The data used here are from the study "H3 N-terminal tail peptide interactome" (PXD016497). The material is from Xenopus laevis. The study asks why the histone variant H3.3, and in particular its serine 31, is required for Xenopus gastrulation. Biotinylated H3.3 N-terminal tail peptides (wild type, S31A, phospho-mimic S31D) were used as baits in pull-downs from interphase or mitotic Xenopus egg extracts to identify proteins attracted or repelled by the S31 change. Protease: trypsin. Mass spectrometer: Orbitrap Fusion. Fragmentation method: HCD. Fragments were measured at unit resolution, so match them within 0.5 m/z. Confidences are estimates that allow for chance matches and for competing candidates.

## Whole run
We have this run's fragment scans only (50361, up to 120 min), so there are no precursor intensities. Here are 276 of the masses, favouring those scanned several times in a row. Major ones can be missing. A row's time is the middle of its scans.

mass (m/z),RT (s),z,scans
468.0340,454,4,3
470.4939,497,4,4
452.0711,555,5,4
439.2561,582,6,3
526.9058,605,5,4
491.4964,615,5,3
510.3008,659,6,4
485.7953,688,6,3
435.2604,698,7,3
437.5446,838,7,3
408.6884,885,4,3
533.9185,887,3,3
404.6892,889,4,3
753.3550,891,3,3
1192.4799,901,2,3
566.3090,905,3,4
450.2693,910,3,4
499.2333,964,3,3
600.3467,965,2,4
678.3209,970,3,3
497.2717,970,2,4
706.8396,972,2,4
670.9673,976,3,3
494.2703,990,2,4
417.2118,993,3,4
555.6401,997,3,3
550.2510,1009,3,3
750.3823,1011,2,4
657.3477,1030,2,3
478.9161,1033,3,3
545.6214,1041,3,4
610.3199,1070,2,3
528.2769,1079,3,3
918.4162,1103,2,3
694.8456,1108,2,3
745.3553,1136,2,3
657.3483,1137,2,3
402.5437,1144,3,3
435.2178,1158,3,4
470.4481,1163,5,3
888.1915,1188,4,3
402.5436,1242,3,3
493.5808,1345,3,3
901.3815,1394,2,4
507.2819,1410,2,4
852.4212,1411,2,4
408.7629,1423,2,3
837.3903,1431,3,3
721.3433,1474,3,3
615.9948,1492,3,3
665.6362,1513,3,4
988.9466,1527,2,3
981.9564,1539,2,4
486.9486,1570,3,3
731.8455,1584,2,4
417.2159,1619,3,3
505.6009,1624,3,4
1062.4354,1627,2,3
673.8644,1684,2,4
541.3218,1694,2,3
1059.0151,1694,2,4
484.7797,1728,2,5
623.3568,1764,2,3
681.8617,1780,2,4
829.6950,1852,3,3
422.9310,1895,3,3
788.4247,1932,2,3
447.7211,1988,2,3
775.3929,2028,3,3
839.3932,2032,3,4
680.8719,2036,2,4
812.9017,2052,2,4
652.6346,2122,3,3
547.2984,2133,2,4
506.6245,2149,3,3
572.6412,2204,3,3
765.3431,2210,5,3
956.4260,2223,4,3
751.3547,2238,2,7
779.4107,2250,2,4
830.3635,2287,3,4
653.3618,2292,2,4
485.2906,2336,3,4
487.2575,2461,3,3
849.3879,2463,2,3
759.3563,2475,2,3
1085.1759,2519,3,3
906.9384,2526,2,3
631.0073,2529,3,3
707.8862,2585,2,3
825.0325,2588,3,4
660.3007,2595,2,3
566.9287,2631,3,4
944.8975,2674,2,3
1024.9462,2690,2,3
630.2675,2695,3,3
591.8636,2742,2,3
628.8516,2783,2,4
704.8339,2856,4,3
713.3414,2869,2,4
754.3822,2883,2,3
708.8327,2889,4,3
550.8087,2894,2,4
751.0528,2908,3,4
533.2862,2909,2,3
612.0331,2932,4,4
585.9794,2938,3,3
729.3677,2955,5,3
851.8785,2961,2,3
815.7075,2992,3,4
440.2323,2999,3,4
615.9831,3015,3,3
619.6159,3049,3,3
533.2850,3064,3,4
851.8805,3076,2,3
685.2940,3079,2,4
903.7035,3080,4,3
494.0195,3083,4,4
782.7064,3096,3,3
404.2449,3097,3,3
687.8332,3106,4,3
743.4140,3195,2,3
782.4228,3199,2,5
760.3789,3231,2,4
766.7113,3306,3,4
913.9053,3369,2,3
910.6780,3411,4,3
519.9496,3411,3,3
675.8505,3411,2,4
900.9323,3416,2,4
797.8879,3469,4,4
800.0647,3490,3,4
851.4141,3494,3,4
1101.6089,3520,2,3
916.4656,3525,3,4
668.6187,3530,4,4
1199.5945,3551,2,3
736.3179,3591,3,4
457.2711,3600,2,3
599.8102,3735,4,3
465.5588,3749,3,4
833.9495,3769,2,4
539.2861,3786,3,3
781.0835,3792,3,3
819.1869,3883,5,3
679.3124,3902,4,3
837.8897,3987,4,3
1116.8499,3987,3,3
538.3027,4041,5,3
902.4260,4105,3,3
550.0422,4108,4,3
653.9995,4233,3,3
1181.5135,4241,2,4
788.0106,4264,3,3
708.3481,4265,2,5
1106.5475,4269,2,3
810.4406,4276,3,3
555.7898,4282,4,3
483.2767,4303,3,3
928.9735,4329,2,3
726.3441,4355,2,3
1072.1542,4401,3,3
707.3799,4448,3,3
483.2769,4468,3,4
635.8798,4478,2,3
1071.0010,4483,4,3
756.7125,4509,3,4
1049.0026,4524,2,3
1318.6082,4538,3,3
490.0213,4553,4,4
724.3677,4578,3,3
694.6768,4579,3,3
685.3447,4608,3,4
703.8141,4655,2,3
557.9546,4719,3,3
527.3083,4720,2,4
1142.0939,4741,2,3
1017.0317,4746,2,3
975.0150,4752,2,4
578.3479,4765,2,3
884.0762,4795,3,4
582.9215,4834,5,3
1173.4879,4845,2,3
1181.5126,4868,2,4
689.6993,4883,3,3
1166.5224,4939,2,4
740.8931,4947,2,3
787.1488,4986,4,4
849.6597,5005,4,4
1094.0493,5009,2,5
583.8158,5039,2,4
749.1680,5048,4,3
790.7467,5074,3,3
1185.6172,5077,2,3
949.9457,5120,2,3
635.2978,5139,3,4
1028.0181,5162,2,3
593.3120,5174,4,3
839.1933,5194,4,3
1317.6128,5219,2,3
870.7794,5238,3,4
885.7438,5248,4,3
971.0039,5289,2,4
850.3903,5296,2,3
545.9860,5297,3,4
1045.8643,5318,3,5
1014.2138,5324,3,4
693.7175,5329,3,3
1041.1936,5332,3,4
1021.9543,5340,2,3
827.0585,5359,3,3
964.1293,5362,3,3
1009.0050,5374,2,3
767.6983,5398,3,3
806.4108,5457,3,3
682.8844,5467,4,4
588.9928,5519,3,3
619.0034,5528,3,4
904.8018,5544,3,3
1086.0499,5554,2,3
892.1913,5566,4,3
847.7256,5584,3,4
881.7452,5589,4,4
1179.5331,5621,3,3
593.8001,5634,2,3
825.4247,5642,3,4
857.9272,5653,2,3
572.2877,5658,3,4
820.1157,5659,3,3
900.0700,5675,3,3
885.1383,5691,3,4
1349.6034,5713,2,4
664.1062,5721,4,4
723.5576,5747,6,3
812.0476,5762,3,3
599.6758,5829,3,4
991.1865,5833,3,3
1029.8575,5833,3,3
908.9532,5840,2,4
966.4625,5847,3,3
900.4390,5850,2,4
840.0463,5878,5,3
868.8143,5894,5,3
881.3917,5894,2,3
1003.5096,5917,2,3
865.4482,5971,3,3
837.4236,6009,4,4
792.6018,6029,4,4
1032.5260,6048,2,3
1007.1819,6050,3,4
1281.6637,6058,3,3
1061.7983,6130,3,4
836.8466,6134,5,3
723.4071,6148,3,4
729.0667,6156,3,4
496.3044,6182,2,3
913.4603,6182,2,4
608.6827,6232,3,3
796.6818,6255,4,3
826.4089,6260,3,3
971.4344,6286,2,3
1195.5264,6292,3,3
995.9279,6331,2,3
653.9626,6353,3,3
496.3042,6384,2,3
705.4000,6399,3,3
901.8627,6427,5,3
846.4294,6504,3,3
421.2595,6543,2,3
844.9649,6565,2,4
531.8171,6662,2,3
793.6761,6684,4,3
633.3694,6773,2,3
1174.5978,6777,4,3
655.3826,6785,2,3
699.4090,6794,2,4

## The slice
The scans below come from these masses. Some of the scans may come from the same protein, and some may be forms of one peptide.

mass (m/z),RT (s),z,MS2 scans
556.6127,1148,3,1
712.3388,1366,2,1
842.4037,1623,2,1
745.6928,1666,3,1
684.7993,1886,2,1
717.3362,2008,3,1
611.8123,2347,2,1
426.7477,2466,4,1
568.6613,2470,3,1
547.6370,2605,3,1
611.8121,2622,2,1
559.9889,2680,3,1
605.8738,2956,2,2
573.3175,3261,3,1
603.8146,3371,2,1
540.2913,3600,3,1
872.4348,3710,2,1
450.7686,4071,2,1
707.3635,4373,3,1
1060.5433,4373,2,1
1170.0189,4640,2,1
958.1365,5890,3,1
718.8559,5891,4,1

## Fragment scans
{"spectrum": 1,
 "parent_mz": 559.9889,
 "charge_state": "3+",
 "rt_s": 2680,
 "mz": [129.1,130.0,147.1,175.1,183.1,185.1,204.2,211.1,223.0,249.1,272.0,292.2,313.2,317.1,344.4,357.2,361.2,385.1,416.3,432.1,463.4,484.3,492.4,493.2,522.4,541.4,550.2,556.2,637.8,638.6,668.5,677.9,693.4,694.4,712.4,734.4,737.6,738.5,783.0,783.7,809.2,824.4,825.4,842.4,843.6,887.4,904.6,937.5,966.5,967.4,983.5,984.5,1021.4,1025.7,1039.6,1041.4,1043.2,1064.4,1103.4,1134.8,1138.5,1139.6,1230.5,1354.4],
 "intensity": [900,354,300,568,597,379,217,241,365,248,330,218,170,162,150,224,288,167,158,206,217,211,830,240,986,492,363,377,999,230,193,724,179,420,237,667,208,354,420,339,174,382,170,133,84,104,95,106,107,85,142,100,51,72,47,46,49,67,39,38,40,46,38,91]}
Best match: IPLTDNSLIEKHLGK [0.50]; alternatively IPLTDNSLIEKHIGK [0.50]
Protein: Large ribosomal subunit protein uL30 (rpl7.S, A0A974HEA8)
Matched peaks, taking the likeliest candidate: 522.4: y14^3+; 129.1: y1-18; 492.4: b13^3+; 677.9: y12^2+; 734.4: y13^2+; 183.1: a2; 783.0: y14^2+; 824.4: y7; 147.1: y1; 211.1: b2; 204.2: y2; 484.3: b9^2+; 693.4: y6-18; 825.4: y7 isotope; 313.2: y8^3+; 317.1: y3; 937.5: y8; 1138.5: y10

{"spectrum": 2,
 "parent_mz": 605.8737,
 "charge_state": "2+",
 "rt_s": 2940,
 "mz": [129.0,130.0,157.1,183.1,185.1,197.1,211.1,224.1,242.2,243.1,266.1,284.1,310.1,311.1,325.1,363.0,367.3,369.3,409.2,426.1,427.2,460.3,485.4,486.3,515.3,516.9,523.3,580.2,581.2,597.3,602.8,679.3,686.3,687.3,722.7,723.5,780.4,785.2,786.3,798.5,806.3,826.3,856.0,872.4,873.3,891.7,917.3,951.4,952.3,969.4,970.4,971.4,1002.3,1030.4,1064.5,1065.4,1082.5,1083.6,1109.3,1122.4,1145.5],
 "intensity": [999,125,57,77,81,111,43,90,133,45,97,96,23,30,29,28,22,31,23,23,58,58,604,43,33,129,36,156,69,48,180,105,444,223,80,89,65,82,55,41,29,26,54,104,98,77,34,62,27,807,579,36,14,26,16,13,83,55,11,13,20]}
Best match: KLPSVPESLLK [0.99]
Protein: Large ribosomal subunit protein uL30 (rpl7.S, A0A974HEA8)
Matched peaks: 129.0: y1-18; 969.4: y9; 485.4: y9^2+; 970.4: y9 isotope; 686.3: y6; 687.3: y6 isotope; 242.2: b2; 872.4: y8; 224.1: b2-18; 1082.5: y10; 785.2: y7; 460.3: y4; 1083.6: y10 isotope; 311.1: a3; 409.2: b4-17; 426.1: b4

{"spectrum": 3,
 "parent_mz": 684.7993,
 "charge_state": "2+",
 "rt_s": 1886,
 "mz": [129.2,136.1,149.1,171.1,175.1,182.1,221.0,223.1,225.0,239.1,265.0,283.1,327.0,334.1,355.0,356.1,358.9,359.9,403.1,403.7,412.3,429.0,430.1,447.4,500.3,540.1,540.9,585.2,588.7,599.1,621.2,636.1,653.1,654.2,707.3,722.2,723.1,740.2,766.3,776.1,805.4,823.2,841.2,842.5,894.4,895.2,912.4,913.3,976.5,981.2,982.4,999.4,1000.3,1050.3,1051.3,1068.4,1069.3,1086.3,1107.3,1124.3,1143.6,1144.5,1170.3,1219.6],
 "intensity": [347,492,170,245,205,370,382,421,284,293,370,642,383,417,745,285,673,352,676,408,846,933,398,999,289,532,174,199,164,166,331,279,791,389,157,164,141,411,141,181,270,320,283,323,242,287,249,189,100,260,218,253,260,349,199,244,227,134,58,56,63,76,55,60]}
Best match: HTDDALSTASSTY [0.99]
Protein: Serine/threonine-protein phosphatase 4 regulatory subunit 1 (ppp4r1.L, A0A8J0VHD4)
Matched peaks: 653.1: b6; 283.1: y2; 540.1: b5; 136.1: Imm-Y; 740.2: b7; 654.2: b6 isotope; 221.0: b2-18; 182.1: y1; 239.1: b2; 500.3: b10^2+; 841.2: b8; 981.2: b10-18; 999.4: b10; 912.4: b9; 1068.4: b11-18; 894.4: b9-18; 540.9: b5 isotope; 722.2: b7-18; 1086.3: b11; 1170.3: b12-17

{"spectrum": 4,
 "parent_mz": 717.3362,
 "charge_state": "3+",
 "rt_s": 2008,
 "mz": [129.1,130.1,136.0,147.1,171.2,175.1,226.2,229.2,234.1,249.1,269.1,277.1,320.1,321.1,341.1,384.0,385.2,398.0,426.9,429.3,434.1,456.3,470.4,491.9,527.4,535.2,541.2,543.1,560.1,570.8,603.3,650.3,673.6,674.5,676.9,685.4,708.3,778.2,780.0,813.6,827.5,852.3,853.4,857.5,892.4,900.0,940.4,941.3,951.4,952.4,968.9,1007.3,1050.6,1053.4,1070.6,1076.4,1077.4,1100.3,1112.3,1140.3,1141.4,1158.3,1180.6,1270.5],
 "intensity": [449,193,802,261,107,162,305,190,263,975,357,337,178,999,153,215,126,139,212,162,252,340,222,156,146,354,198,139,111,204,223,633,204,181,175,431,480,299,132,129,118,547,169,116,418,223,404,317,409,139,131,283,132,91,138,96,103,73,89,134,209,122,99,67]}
Best match: MHDLNTDGDTVVGSHDAPIR [0.99]
Protein: Mitotic checkpoint protein BUB3 (bub3, Q9YGY3)
Matched peaks: 249.1: b4^2+; 650.3: b12^2+; 852.3: y8; 708.3: y6; 951.4: y9; 269.1: b2; 456.3: y4; 384.0: b3; 426.9: y8^2+; 853.4: y8 isotope; 175.1: y1; 527.4: b15^3+; 952.4: y9 isotope; 1050.6: y10; 827.5: y16^2+ or b7; 1100.3: b10; 1270.5: a12

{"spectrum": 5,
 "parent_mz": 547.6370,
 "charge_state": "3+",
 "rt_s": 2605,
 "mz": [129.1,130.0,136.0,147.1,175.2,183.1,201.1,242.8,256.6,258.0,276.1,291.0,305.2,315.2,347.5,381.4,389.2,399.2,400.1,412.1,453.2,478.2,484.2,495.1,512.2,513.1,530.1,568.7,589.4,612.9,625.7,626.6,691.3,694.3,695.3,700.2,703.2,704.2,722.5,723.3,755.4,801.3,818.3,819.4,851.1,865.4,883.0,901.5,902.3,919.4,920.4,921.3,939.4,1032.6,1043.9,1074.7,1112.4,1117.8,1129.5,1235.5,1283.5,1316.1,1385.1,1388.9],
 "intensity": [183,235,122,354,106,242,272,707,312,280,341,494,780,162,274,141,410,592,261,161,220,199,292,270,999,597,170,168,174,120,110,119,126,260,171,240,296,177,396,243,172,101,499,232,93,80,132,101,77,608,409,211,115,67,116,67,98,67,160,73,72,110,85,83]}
Best match: NQRIPLTDNSLIEK [0.99]
Protein: Large ribosomal subunit protein uL30 (rpl7.S, A0A974HEA8)
Matched peaks: 512.2: b4; 305.2: b5^2+; 919.4: y8; 399.2: b3; 818.3: y7; 389.2: y3; 920.4: y8 isotope; 722.5: b6; 147.1: y1; 276.1: y2; 256.6: b4^2+; 703.2: y6; 484.2: a4 or y4-18; 258.0: y2-18; 495.1: b4-17; 694.3: a6; 723.3: b6 isotope; 700.2: y12^2+; 130.0: y1-17; 819.4: y7 isotope; 129.1: y1-18; 704.2: y6 isotope; 589.4: y5; 412.1: b7^2+; 1129.5: y10; 612.9: y11-18^2+; 801.3: y7-17; 1235.5: b11-17; 1032.6: y9

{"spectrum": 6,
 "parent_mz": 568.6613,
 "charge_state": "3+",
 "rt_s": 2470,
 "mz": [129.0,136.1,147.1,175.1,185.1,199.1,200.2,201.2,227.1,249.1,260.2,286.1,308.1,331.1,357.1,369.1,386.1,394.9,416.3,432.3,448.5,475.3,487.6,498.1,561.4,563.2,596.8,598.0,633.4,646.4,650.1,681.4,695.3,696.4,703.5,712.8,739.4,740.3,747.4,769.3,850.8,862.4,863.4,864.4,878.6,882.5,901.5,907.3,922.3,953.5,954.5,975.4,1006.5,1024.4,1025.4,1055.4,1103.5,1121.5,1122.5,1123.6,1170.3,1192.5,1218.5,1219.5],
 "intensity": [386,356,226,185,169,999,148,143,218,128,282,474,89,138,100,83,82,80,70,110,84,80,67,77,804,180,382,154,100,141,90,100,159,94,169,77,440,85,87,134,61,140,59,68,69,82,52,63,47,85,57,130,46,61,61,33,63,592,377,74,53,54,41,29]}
Best match: LIADVAPAAIKEHDIK [0.99]
Protein: Flap endonuclease 1-A (fen1-a, P70040) (or a close relative)
Matched peaks: 199.1: a2; 561.4: y10^2+; 1121.5: y10; 739.4: y14^2+; 129.0: y1-18; 596.8: y11^2+ or b12^2+; 1122.5: y10 isotope; 260.2: y2; 147.1: y1; 227.1: b2; 695.3: y13-17^2+ or y13-18^2+; 646.4: y12^2+; 769.3: y6; 357.1: y3-18; 953.5: y8; 882.5: y7; 864.4: y7-18; 1024.4: y9; 954.5: y8 isotope; 1006.5: y9-18

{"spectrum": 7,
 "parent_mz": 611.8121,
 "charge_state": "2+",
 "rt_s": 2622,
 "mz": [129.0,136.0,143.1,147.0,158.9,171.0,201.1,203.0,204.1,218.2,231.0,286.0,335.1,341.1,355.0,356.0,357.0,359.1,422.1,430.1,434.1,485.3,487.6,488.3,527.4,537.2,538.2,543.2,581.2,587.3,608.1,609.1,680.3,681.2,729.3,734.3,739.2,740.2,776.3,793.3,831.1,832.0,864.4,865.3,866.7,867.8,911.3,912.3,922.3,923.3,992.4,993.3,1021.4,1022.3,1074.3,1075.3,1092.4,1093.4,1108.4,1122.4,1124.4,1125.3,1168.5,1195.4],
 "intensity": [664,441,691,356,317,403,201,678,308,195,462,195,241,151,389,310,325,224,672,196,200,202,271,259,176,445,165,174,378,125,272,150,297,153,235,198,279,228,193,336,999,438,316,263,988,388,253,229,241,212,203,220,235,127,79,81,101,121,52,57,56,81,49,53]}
Best match: TEQALVM[Oxidation]VMGK [0.98]
Protein: Profilin (MGC64293, Q7ZY51)
Matched peaks: 203.0: a2; 129.0: y1-18; 231.0: b2; 581.2: y5; 147.0: y1; 793.3: y7; 864.4: y8; 204.1: y2; 680.3: y6; 335.1: y3; 359.1: b3; 992.4: y9; 434.1: y4; 430.1: b4; 543.2: b5; 681.2: y6 isotope; 341.1: b3-18

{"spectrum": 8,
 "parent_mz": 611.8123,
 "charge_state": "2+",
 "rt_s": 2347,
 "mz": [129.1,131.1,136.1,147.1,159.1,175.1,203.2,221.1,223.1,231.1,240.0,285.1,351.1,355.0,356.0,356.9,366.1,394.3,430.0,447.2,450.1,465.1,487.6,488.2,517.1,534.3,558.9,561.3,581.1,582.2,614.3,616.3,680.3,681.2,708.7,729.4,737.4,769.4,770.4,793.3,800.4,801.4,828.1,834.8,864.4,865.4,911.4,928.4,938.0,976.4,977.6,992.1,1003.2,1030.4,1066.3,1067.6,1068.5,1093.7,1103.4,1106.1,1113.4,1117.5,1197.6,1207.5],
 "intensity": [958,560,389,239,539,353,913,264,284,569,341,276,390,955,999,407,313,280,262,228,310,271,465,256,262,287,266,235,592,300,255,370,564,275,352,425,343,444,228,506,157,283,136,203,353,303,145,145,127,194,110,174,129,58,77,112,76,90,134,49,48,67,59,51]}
The same precursor as scan 7, but 5 min earlier. A modification may sit on another residue here, which would move the fragments between the two sites. The peaks in common include scan 7's b2, b4, y1, y5, y6, y7 and y8.
Best match: TEQALVMVM[Oxidation]GK [0.99]
Protein: Profilin (MGC64293, Q7ZY51)
Matched peaks: 129.1: y1-18; 203.2: a2; 581.1: y5; 231.1: b2; 680.3: y6; 793.3: y7; 351.1: y3; 864.4: y8; 450.1: y4; 582.2: y5 isotope; 681.2: y6 isotope; 430.0: b4; 614.3: a6; 147.1: y1; 561.3: y10^2+

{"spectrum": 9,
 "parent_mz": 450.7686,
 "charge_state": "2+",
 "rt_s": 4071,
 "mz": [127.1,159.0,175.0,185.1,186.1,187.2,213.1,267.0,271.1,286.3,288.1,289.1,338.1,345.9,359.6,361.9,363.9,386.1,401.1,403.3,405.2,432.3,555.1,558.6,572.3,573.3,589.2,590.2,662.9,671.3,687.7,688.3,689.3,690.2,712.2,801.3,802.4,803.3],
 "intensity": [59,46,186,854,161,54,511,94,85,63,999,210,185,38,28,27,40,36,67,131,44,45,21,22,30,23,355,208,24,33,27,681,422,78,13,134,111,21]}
Best match: VLVWDLR [0.95]
Protein: Mitotic checkpoint protein BUB3 (bub3, Q9YGY3)
Matched peaks: 288.1: y2; 185.1: a2; 688.3: y5; 213.1: b2; 589.2: y4; 175.0: y1; 801.3: y6; 403.3: y3; 271.1: y2-17; 401.1: y6^2+; 159.0: Imm-W; 386.1: y3-17; 671.3: y5-17; 572.3: y4-17

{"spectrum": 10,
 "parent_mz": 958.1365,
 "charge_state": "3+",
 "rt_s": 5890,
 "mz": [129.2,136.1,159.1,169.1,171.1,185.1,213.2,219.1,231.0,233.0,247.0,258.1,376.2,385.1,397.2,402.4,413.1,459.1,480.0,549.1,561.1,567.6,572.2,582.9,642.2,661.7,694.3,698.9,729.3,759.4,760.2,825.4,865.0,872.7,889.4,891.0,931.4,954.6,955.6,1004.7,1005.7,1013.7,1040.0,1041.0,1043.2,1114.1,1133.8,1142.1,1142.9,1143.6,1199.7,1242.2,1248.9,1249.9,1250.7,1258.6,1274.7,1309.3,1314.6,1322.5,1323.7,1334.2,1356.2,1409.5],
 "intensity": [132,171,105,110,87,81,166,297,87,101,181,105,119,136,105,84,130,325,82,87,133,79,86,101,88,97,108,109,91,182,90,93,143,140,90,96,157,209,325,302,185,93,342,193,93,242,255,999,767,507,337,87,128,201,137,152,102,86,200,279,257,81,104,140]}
Best match: DMETIGFAVYEVPREFYGQSGVHLK [0.90]
Protein: Calpain-1 catalytic subunit (MGC81785, Q6AX93)
Matched peaks: 1142.1: y20^2+; 1040.0: y18^2+; 459.1: b4-18; 1004.7: y17^2+; 219.1: a2; 1114.1: y19^2+; 759.4: y13^2+; 247.0: b2; 136.1: Imm-Y; 129.2: y1-18; 376.2: b3; 397.2: y3; 582.9: y15^3+; 825.4: y8; 572.2: b5-18

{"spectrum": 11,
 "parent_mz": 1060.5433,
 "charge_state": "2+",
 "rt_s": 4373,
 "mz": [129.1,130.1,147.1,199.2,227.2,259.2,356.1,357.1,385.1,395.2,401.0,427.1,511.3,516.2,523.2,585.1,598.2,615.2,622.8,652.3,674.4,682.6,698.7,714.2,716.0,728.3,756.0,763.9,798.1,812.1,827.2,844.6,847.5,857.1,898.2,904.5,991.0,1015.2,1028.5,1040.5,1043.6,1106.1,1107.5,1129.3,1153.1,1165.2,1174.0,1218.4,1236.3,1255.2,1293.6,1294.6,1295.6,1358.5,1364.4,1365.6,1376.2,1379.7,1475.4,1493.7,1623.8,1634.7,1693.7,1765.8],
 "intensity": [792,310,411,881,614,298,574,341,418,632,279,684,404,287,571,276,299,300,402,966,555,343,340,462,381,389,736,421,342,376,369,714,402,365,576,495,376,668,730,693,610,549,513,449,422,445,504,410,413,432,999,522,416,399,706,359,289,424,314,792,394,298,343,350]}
Best match: LLEAAEEAGEVENIEKFTK [0.99]
Protein: Flap endonuclease 1-A (fen1-a, P70040)
Matched peaks: 1293.6: y11; 652.3: y5; 199.2: a2; 129.1: y1-18; 1493.7: y13; 1364.4: y12; 427.1: b4; 395.2: y3; 356.1: b3; 523.2: y4; 1294.6: y11 isotope; 1107.5: y9; 147.1: y1; 847.5: y15^2+; 728.3: a7; 812.1: y14^2+; 827.2: b8; 1365.6: y12 isotope; 1693.7: y15

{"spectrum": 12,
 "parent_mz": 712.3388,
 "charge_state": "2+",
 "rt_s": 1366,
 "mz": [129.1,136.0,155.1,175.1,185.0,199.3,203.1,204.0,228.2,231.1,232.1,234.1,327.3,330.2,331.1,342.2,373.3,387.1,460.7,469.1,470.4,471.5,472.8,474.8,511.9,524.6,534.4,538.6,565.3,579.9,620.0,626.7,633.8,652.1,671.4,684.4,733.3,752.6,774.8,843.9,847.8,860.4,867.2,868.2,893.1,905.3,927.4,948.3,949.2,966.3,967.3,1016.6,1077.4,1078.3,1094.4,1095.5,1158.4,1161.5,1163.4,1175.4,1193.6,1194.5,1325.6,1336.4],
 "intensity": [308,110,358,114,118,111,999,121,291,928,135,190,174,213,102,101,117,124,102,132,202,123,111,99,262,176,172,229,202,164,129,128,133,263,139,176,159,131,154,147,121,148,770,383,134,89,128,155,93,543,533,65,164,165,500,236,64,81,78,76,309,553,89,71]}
Best match: VMVQVNTSSEDSK [0.99]
Protein: Pyridoxal phosphate homeostasis protein (plpbp.L, A2VD65)
Matched peaks: 203.1: a2; 231.1: b2; 867.2: y8; 966.3: y9; 1094.4: y10; 868.2: y8 isotope; 1193.6: y11; 129.1: y1-18; 652.1: y6; 1095.5: y10 isotope; 330.2: b3; 565.3: y5; 234.1: y2; 1077.4: y10-17; 948.3: y9-18; 671.4: b6; 949.2: y9-18 isotope; 1175.4: y11-18

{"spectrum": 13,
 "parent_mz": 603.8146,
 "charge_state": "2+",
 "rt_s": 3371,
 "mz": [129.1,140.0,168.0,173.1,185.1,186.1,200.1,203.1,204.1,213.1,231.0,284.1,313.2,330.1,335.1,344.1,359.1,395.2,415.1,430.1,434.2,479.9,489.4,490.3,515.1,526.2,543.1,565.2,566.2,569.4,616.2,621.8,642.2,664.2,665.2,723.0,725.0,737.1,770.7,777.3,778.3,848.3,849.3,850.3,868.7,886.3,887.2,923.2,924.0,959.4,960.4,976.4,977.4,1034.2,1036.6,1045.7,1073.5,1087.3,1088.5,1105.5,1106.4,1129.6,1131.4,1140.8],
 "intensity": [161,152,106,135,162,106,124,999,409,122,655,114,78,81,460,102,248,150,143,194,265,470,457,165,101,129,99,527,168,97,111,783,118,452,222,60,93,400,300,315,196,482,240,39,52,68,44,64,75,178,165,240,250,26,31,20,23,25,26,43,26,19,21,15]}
Against scan 7, the neutral mass is about 15.99 Da lighter. The peaks in common include scan 7's b2, b3, b4, b5, y3 and y4. Shifted by that mass: scan 7's y5 to 565.2, y6 to 664.2, y7 to 777.3, y8 to 848.3, y9 to 976.4.
Best match: TEQALVMVMGK [0.99]
Protein: Profilin (MGC64293, Q7ZY51)
Matched peaks: 203.1: a2; 231.0: b2; 565.2: y5; 848.3: y8; 335.1: y3; 664.2: y6; 777.3: y7; 434.2: y4; 359.1: b3; 849.3: y8 isotope; 976.4: y9; 665.2: y6 isotope; 778.3: y7 isotope; 430.1: b4; 959.4: y9-17; 566.2: y5 isotope; 129.1: y1-18; 526.2: b5-17; 213.1: b2-18; 642.2: b6; 515.1: a5; 543.1: b5; 1105.5: y10; 1106.4: y10 isotope; 1088.5: y10-17

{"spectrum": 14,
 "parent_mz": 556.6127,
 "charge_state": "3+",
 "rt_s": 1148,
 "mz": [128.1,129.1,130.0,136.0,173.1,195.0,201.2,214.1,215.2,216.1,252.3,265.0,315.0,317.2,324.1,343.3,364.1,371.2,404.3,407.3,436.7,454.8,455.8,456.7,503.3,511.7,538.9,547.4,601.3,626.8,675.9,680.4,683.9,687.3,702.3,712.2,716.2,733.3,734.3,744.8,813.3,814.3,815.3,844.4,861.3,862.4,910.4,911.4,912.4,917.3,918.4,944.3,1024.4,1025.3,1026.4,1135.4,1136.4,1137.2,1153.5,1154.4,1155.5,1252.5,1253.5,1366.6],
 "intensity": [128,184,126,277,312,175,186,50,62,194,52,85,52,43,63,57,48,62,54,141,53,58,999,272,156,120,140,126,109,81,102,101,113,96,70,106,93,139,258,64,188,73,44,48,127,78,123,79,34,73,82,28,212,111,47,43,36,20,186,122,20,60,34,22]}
Best match: VTTNVEYQDDVRTK [0.99]
Protein: Borealin-2 (cdca9, Q4V7H8)
Matched peaks: 455.8: y11^3+; 173.1: a2; 136.0: Imm-Y; 734.3: y12^2+; 1024.4: y8; 201.2: b2; 1153.5: y9; 503.3: y4; 733.3: y6; 861.3: y7; 1154.4: y9 isotope; 683.9: y11^2+; 1025.3: y8 isotope; 601.3: y5-17; 716.2: y6-17; 918.4: b8-17; 626.8: y10^2+; 862.4: y7 isotope; 917.3: b8-18; 1252.5: y10; 252.3: y4^2+; 844.4: y7-17; 1135.4: y9-18; 1136.4: y9-18 isotope; 1253.5: y10 isotope; 1366.6: y11

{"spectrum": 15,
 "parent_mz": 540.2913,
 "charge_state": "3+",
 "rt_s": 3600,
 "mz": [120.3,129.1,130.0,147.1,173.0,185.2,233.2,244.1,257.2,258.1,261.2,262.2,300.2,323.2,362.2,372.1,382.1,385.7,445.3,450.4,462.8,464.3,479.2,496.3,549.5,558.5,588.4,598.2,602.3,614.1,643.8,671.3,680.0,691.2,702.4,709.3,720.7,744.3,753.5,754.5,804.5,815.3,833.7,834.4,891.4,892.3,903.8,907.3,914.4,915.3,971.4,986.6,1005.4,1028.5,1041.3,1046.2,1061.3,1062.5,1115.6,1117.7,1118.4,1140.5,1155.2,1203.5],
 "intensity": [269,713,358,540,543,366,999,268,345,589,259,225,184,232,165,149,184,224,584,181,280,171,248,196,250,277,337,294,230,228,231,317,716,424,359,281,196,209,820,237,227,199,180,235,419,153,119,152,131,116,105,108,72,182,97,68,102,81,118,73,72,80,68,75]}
Best match: LFNESHSIFVGLQK [0.99]
Protein: Nuclear pore complex protein Nup85 (nup85, Q68FJ0)
Matched peaks: 233.2: a2; 753.5: y13^2+; 680.0: y12^2+; 129.1: y1-18; 445.3: y4; 147.1: y1; 691.2: y6; 891.4: y8; 257.2: y2-18; 558.5: y10^2+; 261.2: b2; 804.5: y7; 815.3: b7; 1028.5: y9; 892.3: y8 isotope; 1115.6: y10

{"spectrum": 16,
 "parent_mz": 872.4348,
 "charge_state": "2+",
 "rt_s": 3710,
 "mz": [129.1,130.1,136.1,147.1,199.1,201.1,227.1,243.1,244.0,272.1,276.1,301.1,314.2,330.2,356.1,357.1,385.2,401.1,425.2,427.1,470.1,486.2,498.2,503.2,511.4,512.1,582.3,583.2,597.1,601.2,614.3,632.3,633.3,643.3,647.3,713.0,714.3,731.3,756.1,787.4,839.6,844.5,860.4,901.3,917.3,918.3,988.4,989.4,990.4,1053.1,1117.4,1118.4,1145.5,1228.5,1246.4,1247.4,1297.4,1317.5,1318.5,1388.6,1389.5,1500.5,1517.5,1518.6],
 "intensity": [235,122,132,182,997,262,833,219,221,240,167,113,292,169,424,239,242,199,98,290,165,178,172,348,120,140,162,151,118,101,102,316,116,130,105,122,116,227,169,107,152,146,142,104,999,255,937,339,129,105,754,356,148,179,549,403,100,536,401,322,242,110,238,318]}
Compared with scan 11, this peptide measures about 376.22 Da lighter. The peaks in common include scan 11's b3, b4 and y1. Shifted by that mass: that scan's y5 to 276.1 (y2 here), y9 to 731.3 (y6 here), y11 to 917.3 (y8 here), y12 to 988.4 (y9 here), y13 to 1117.4 (y10 here).
Best match: LLEAAEEAGEVENIEK [0.99]
Protein: Flap endonuclease 1-A (fen1-a, P70040) (or a close relative)
Matched peaks: 917.3: y8; 199.1: a2; 988.4: y9; 227.1: b2; 1117.4: y10; 1246.4: y11; 1317.5: y12; 356.1: b3; 1247.4: y11 isotope; 1318.5: y12 isotope; 1118.4: y10 isotope; 503.2: y4; 989.4: y9 isotope; 1388.6: y13; 632.3: y5; 427.1: b4; 918.3: y8 isotope; 1389.5: y13 isotope; 1517.5: y14; 731.3: y6; 147.1: y1; 1228.5: y11-18; 486.2: y4-17; 498.2: b5; 756.1: b7; 276.1: y2; 470.1: a5; 860.4: y7; 633.3: y5 isotope

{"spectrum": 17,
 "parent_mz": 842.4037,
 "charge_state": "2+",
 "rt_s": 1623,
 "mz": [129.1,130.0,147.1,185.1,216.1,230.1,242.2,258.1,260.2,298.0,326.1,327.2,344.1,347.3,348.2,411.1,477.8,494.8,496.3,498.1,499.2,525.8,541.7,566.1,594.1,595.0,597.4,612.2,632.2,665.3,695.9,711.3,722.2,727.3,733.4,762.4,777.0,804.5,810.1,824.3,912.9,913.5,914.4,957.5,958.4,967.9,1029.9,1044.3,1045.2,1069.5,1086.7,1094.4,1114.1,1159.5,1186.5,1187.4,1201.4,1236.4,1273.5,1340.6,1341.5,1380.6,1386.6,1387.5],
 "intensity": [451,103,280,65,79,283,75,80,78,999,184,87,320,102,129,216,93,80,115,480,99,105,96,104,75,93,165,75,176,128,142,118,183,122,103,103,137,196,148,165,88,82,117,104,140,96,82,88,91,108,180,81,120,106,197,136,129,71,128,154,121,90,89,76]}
Best match: TKNPNGPTYNVSIC[Trioxidation]K [0.90]
Protein: Profilin (MGC64293, Q7ZY51)
Matched peaks: 298.0: y2; 498.1: y4; 129.1: y1-18; 344.1: b3; 230.1: b2; 147.1: y1; 411.1: y3; 1186.5: b11; 326.1: b3-18; 597.4: y5; 1340.6: y12; 958.4: y8-17; 1187.4: b11 isotope; 1273.5: b12; 1341.5: y12 isotope; 711.3: y6; 1069.5: b10-18; 957.5: y8-18; 499.2: y4 isotope; 1386.6: b13; 1387.5: b13 isotope; 594.1: b6-18; 612.2: b6

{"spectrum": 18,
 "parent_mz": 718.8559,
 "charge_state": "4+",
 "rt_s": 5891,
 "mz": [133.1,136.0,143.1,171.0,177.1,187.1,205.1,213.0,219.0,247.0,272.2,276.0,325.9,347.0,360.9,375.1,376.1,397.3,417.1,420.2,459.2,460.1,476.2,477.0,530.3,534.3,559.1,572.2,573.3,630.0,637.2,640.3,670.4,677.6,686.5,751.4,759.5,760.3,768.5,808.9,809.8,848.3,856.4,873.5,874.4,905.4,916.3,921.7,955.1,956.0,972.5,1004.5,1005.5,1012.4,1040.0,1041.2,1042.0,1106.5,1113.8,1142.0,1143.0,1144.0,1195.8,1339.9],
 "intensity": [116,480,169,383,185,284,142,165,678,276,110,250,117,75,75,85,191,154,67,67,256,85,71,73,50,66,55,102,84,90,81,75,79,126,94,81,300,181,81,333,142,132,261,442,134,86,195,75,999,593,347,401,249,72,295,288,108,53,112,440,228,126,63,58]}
Same neutral mass as scan 10, in a different charge state and at about the same time. The peaks in common include scan 10's b2, b3, y3, y13^2+, y17^2+, y18^2+, y19^2+ and y20^2+.
Best match: DMETIGFAVYEVPREFYGQSGVHLK [0.99]
Protein: Calpain-1 catalytic subunit (MGC81785, Q6AX93)
Matched peaks: 955.1: y16^2+; 219.0: a2; 136.0: Imm-Y; 873.5: y15^2+; 1142.0: y20^2+; 1004.5: y17^2+; 808.9: y14^2+; 759.5: y13^2+; 1040.0: y18^2+; 247.0: b2; 459.2: b4-18; 376.1: b3; 397.3: y3; 1113.8: y19^2+; 572.2: b5-18; 460.1: b4-18 isotope; 637.2: y16^3+; 751.4: y7-17; 768.5: y7; 640.3: y6; 477.0: b4

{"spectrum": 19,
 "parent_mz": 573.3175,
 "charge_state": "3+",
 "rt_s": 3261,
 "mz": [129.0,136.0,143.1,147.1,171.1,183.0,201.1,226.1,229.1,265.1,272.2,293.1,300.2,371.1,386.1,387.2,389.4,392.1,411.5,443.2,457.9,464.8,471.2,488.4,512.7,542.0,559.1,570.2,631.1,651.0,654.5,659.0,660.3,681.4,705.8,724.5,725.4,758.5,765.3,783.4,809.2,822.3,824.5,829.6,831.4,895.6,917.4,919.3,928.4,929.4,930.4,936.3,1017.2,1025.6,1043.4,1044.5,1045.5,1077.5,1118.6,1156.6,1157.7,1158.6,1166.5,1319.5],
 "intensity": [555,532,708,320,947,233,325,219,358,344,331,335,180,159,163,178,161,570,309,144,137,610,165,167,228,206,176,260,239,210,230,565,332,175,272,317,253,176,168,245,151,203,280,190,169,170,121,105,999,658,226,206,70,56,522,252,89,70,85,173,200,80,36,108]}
Best match: VAVEYLDPSLEVQKK [0.99]
Protein: Mitotic checkpoint protein BUB3 (bub3, Q9YGY3)
Matched peaks: 928.4: y8; 171.1: b2; 143.1: a2; 929.4: y8 isotope; 464.8: y8^2+; 129.0: y1-18; 136.0: Imm-Y; 1043.4: y9; 147.1: y1; 1044.5: y9 isotope; 631.1: y5; 1156.6: y10; 831.4: y7; 765.3: y13-18^2+; 386.1: y3-17 or y10^3+; 371.1: a4; 1319.5: y11; 1025.6: y9-18

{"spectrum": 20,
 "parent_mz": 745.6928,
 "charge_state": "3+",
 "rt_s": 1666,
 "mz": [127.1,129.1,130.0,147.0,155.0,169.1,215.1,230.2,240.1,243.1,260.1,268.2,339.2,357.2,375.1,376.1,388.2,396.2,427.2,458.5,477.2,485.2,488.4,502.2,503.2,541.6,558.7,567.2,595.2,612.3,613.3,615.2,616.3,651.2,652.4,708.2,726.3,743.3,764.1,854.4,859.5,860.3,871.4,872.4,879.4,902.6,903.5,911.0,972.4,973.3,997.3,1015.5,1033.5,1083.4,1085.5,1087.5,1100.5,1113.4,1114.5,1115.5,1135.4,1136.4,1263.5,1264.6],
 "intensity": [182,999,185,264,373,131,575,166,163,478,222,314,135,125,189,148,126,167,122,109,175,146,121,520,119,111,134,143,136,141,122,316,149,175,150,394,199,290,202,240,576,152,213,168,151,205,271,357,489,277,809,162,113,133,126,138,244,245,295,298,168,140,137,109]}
Best match: LESTSPDEIQKQDSSIDNTK [0.99]
Protein: Nuclear pore complex protein Nup85 (nup85, Q68FJ0)
Matched peaks: 129.1: y1-18; 997.3: y18^2+; 859.5: y15^2+; 215.1: a2; 972.4: b9; 243.1: b2; 708.2: y19^3+; 615.2: b6; 973.3: b9 isotope; 147.0: y1; 1100.5: b10; 477.2: y4; 1135.4: y10; 879.4: y8; 616.3: b6 isotope; 1136.4: y10 isotope; 1263.5: y11; 339.2: y6^2+; 1264.6: y11 isotope

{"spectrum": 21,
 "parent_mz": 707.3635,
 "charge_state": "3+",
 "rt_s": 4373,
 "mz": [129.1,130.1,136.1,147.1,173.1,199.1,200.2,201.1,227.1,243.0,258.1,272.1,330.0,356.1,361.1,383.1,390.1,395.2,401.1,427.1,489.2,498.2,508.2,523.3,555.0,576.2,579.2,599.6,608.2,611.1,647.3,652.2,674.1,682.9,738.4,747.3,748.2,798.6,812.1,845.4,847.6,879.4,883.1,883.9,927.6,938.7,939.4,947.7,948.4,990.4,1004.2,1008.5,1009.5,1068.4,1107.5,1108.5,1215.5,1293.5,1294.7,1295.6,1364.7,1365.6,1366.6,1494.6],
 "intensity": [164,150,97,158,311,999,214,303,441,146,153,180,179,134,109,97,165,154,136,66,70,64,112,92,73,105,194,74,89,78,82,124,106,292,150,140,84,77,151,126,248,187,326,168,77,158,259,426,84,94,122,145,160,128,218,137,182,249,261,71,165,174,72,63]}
Same neutral mass as scan 11, in a different charge state and at about the same time. Shared peaks include that scan's y3, y4, y5, y9, y11, y12, y14^2+ and y15^2+.
Best match: LLEAAEEAGEVENIEKFTK [0.99]
Protein: Flap endonuclease 1-A (fen1-a, P70040)
Matched peaks: 199.1: a2; 227.1: b2; 947.7: y17^2+; 883.1: y16^2+; 682.9: y12^2+; 1293.5: y11; 847.6: y15^2+; 1107.5: y9; 879.4: y7; 1365.6: y12 isotope; 1364.7: y12; 129.1: y1-18; 147.1: y1; 395.2: y3; 812.1: y14^2+; 738.4: y13-18^2+ or b7-18; 1008.5: y8; 747.3: y13^2+ or y6-18; 1108.5: y9 isotope; 356.1: b3; 652.2: y5; 1004.2: y18^2+; 383.1: y6^2+; 990.4: y8-18; 523.3: y4; 647.3: y11^2+; 427.1: b4; 498.2: b5

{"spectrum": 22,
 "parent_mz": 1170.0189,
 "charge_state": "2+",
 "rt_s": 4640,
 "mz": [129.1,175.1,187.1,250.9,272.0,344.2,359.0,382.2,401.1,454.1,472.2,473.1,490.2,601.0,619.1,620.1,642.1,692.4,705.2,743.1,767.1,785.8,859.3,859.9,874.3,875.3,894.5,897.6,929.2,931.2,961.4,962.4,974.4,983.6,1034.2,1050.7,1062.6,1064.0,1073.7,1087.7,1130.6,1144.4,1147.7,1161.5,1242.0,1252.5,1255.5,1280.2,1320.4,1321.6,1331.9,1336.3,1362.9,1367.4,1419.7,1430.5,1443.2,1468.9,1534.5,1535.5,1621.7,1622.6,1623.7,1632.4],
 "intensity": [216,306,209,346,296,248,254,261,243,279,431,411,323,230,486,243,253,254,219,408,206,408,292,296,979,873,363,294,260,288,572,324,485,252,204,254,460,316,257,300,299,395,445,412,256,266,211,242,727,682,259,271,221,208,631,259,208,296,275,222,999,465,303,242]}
Best match: AAEEAFVSDVEETSPGTEWER [0.99]
Protein: Clathrin light chain (clta.S, A0A8J1LUJ5)
Matched peaks: 1621.7: y14; 874.3: y7; 1320.4: y11; 1321.6: y11 isotope; 1419.7: y12; 961.4: y8; 619.1: b6 or y4; 1622.6: y14 isotope; 1062.6: y9; 472.2: b5; 962.4: y8 isotope; 490.2: y3; 175.1: y1; 1130.6: b11-18; 272.0: b3; 454.1: b5-18; 1534.5: y13; 401.1: b4; 1535.5: y13 isotope

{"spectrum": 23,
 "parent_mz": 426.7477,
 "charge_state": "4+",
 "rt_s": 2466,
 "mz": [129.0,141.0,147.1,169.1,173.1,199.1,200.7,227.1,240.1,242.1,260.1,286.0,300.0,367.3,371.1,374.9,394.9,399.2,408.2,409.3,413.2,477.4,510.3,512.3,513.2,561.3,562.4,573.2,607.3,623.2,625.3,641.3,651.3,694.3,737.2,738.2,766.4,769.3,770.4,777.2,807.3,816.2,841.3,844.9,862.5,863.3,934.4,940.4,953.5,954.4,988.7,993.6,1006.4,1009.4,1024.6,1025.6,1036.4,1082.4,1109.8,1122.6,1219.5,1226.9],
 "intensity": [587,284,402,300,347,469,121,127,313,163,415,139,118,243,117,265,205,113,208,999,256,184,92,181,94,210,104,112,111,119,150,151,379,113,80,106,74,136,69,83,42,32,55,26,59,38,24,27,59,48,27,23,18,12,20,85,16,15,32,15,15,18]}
The same neutral mass as scan 6, in a different charge state and at about the same time. Shared peaks include that scan's b2, y1, y2, y6, y8, y9 and y10^2+.
Best match: LIADVAPAAIKEHDIK [0.99]
Protein: Flap endonuclease 1-A (fen1-a, P70040) (or a close relative)
Matched peaks: 129.0: y1-18; 199.1: a2; 260.1: y2; 147.1: y1; 413.2: b4; 367.3: b8-18^2+; 561.3: y10^2+; 477.4: y8^2+; 512.3: y4 or b5; 242.1: y2-18; 641.3: y5; 769.3: y6; 227.1: b2; 623.2: y5-18; 770.4: y6 isotope; 953.5: y8; 1024.6: y9

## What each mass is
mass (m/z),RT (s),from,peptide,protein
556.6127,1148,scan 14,VTTNVEYQDDVRTK,cdca9
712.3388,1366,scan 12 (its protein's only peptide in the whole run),VMVQVNTSSEDSK,plpbp.L (rests on one peptide)
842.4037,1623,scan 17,TKNPNGPTYNVSIC[Trioxidation]K,Profilin (Q7ZY51)
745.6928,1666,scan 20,LESTSPDEIQKQDSSIDNTK,nup85
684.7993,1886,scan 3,HTDDALSTASSTY,ppp4r1.L
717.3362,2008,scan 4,MHDLNTDGDTVVGSHDAPIR,bub3
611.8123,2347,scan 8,TEQALVMVM[Oxidation]GK,Profilin (Q7ZY51)
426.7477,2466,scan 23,LIADVAPAAIKEHDIK,fen1-a (or a close relative)
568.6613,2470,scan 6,LIADVAPAAIKEHDIK,fen1-a (or a close relative)
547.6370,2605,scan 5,NQRIPLTDNSLIEK,rpl7.S
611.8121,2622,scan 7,TEQALVM[Oxidation]VMGK,Profilin (Q7ZY51)
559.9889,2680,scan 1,IPLTDNSLIEKHLGK (I or L uncertain),rpl7.S
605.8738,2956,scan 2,KLPSVPESLLK,rpl7.S
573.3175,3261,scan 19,VAVEYLDPSLEVQKK,bub3
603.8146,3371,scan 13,TEQALVMVMGK,Profilin (Q7ZY51)
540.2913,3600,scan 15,LFNESHSIFVGLQK,nup85
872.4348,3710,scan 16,LLEAAEEAGEVENIEK,fen1-a (or a close relative)
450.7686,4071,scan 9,VLVWDLR,bub3
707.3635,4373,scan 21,LLEAAEEAGEVENIEKFTK,fen1-a
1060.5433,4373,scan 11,LLEAAEEAGEVENIEKFTK,fen1-a
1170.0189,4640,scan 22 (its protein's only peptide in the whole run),AAEEAFVSDVEETSPGTEWER,clta.S (rests on one peptide)
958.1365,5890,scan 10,DMETIGFAVYEVPREFYGQSGVHLK,Calpain-1 catalytic subunit (Q6AX93)
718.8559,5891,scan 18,DMETIGFAVYEVPREFYGQSGVHLK,Calpain-1 catalytic subunit (Q6AX93)

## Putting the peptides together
- Scans 1, 2 and 5: 3 peptides of Large ribosomal subunit protein uL30 (rpl7.S, A0A974HEA8). These scans cover residues 8-18 and 162-179 of its 246 residues.
- Scans 4, 9 and 19: 3 peptides of Mitotic checkpoint protein BUB3 (bub3, Q9YGY3). These scans cover residues 87-106, 165-171 and 209-223 of its 330 residues.
- Scans 6, 11, 16, 21 and 23: 3 peptides of Flap endonuclease 1-A (fen1-a, P70040). These scans cover residues 9-24 and 110-128 of its 382 residues. 2 of the peptides could also come from a close relative.
- Scans 7, 8, 13 and 17: 2 peptides of Profilin (MGC64293, Q7ZY51). These scans cover residues 109-134 of its 158 residues.
- Scans 15 and 20: 2 peptides of Nuclear pore complex protein Nup85 (nup85, Q68FJ0). These scans cover residues 71-84 and 610-629 of its 653 residues.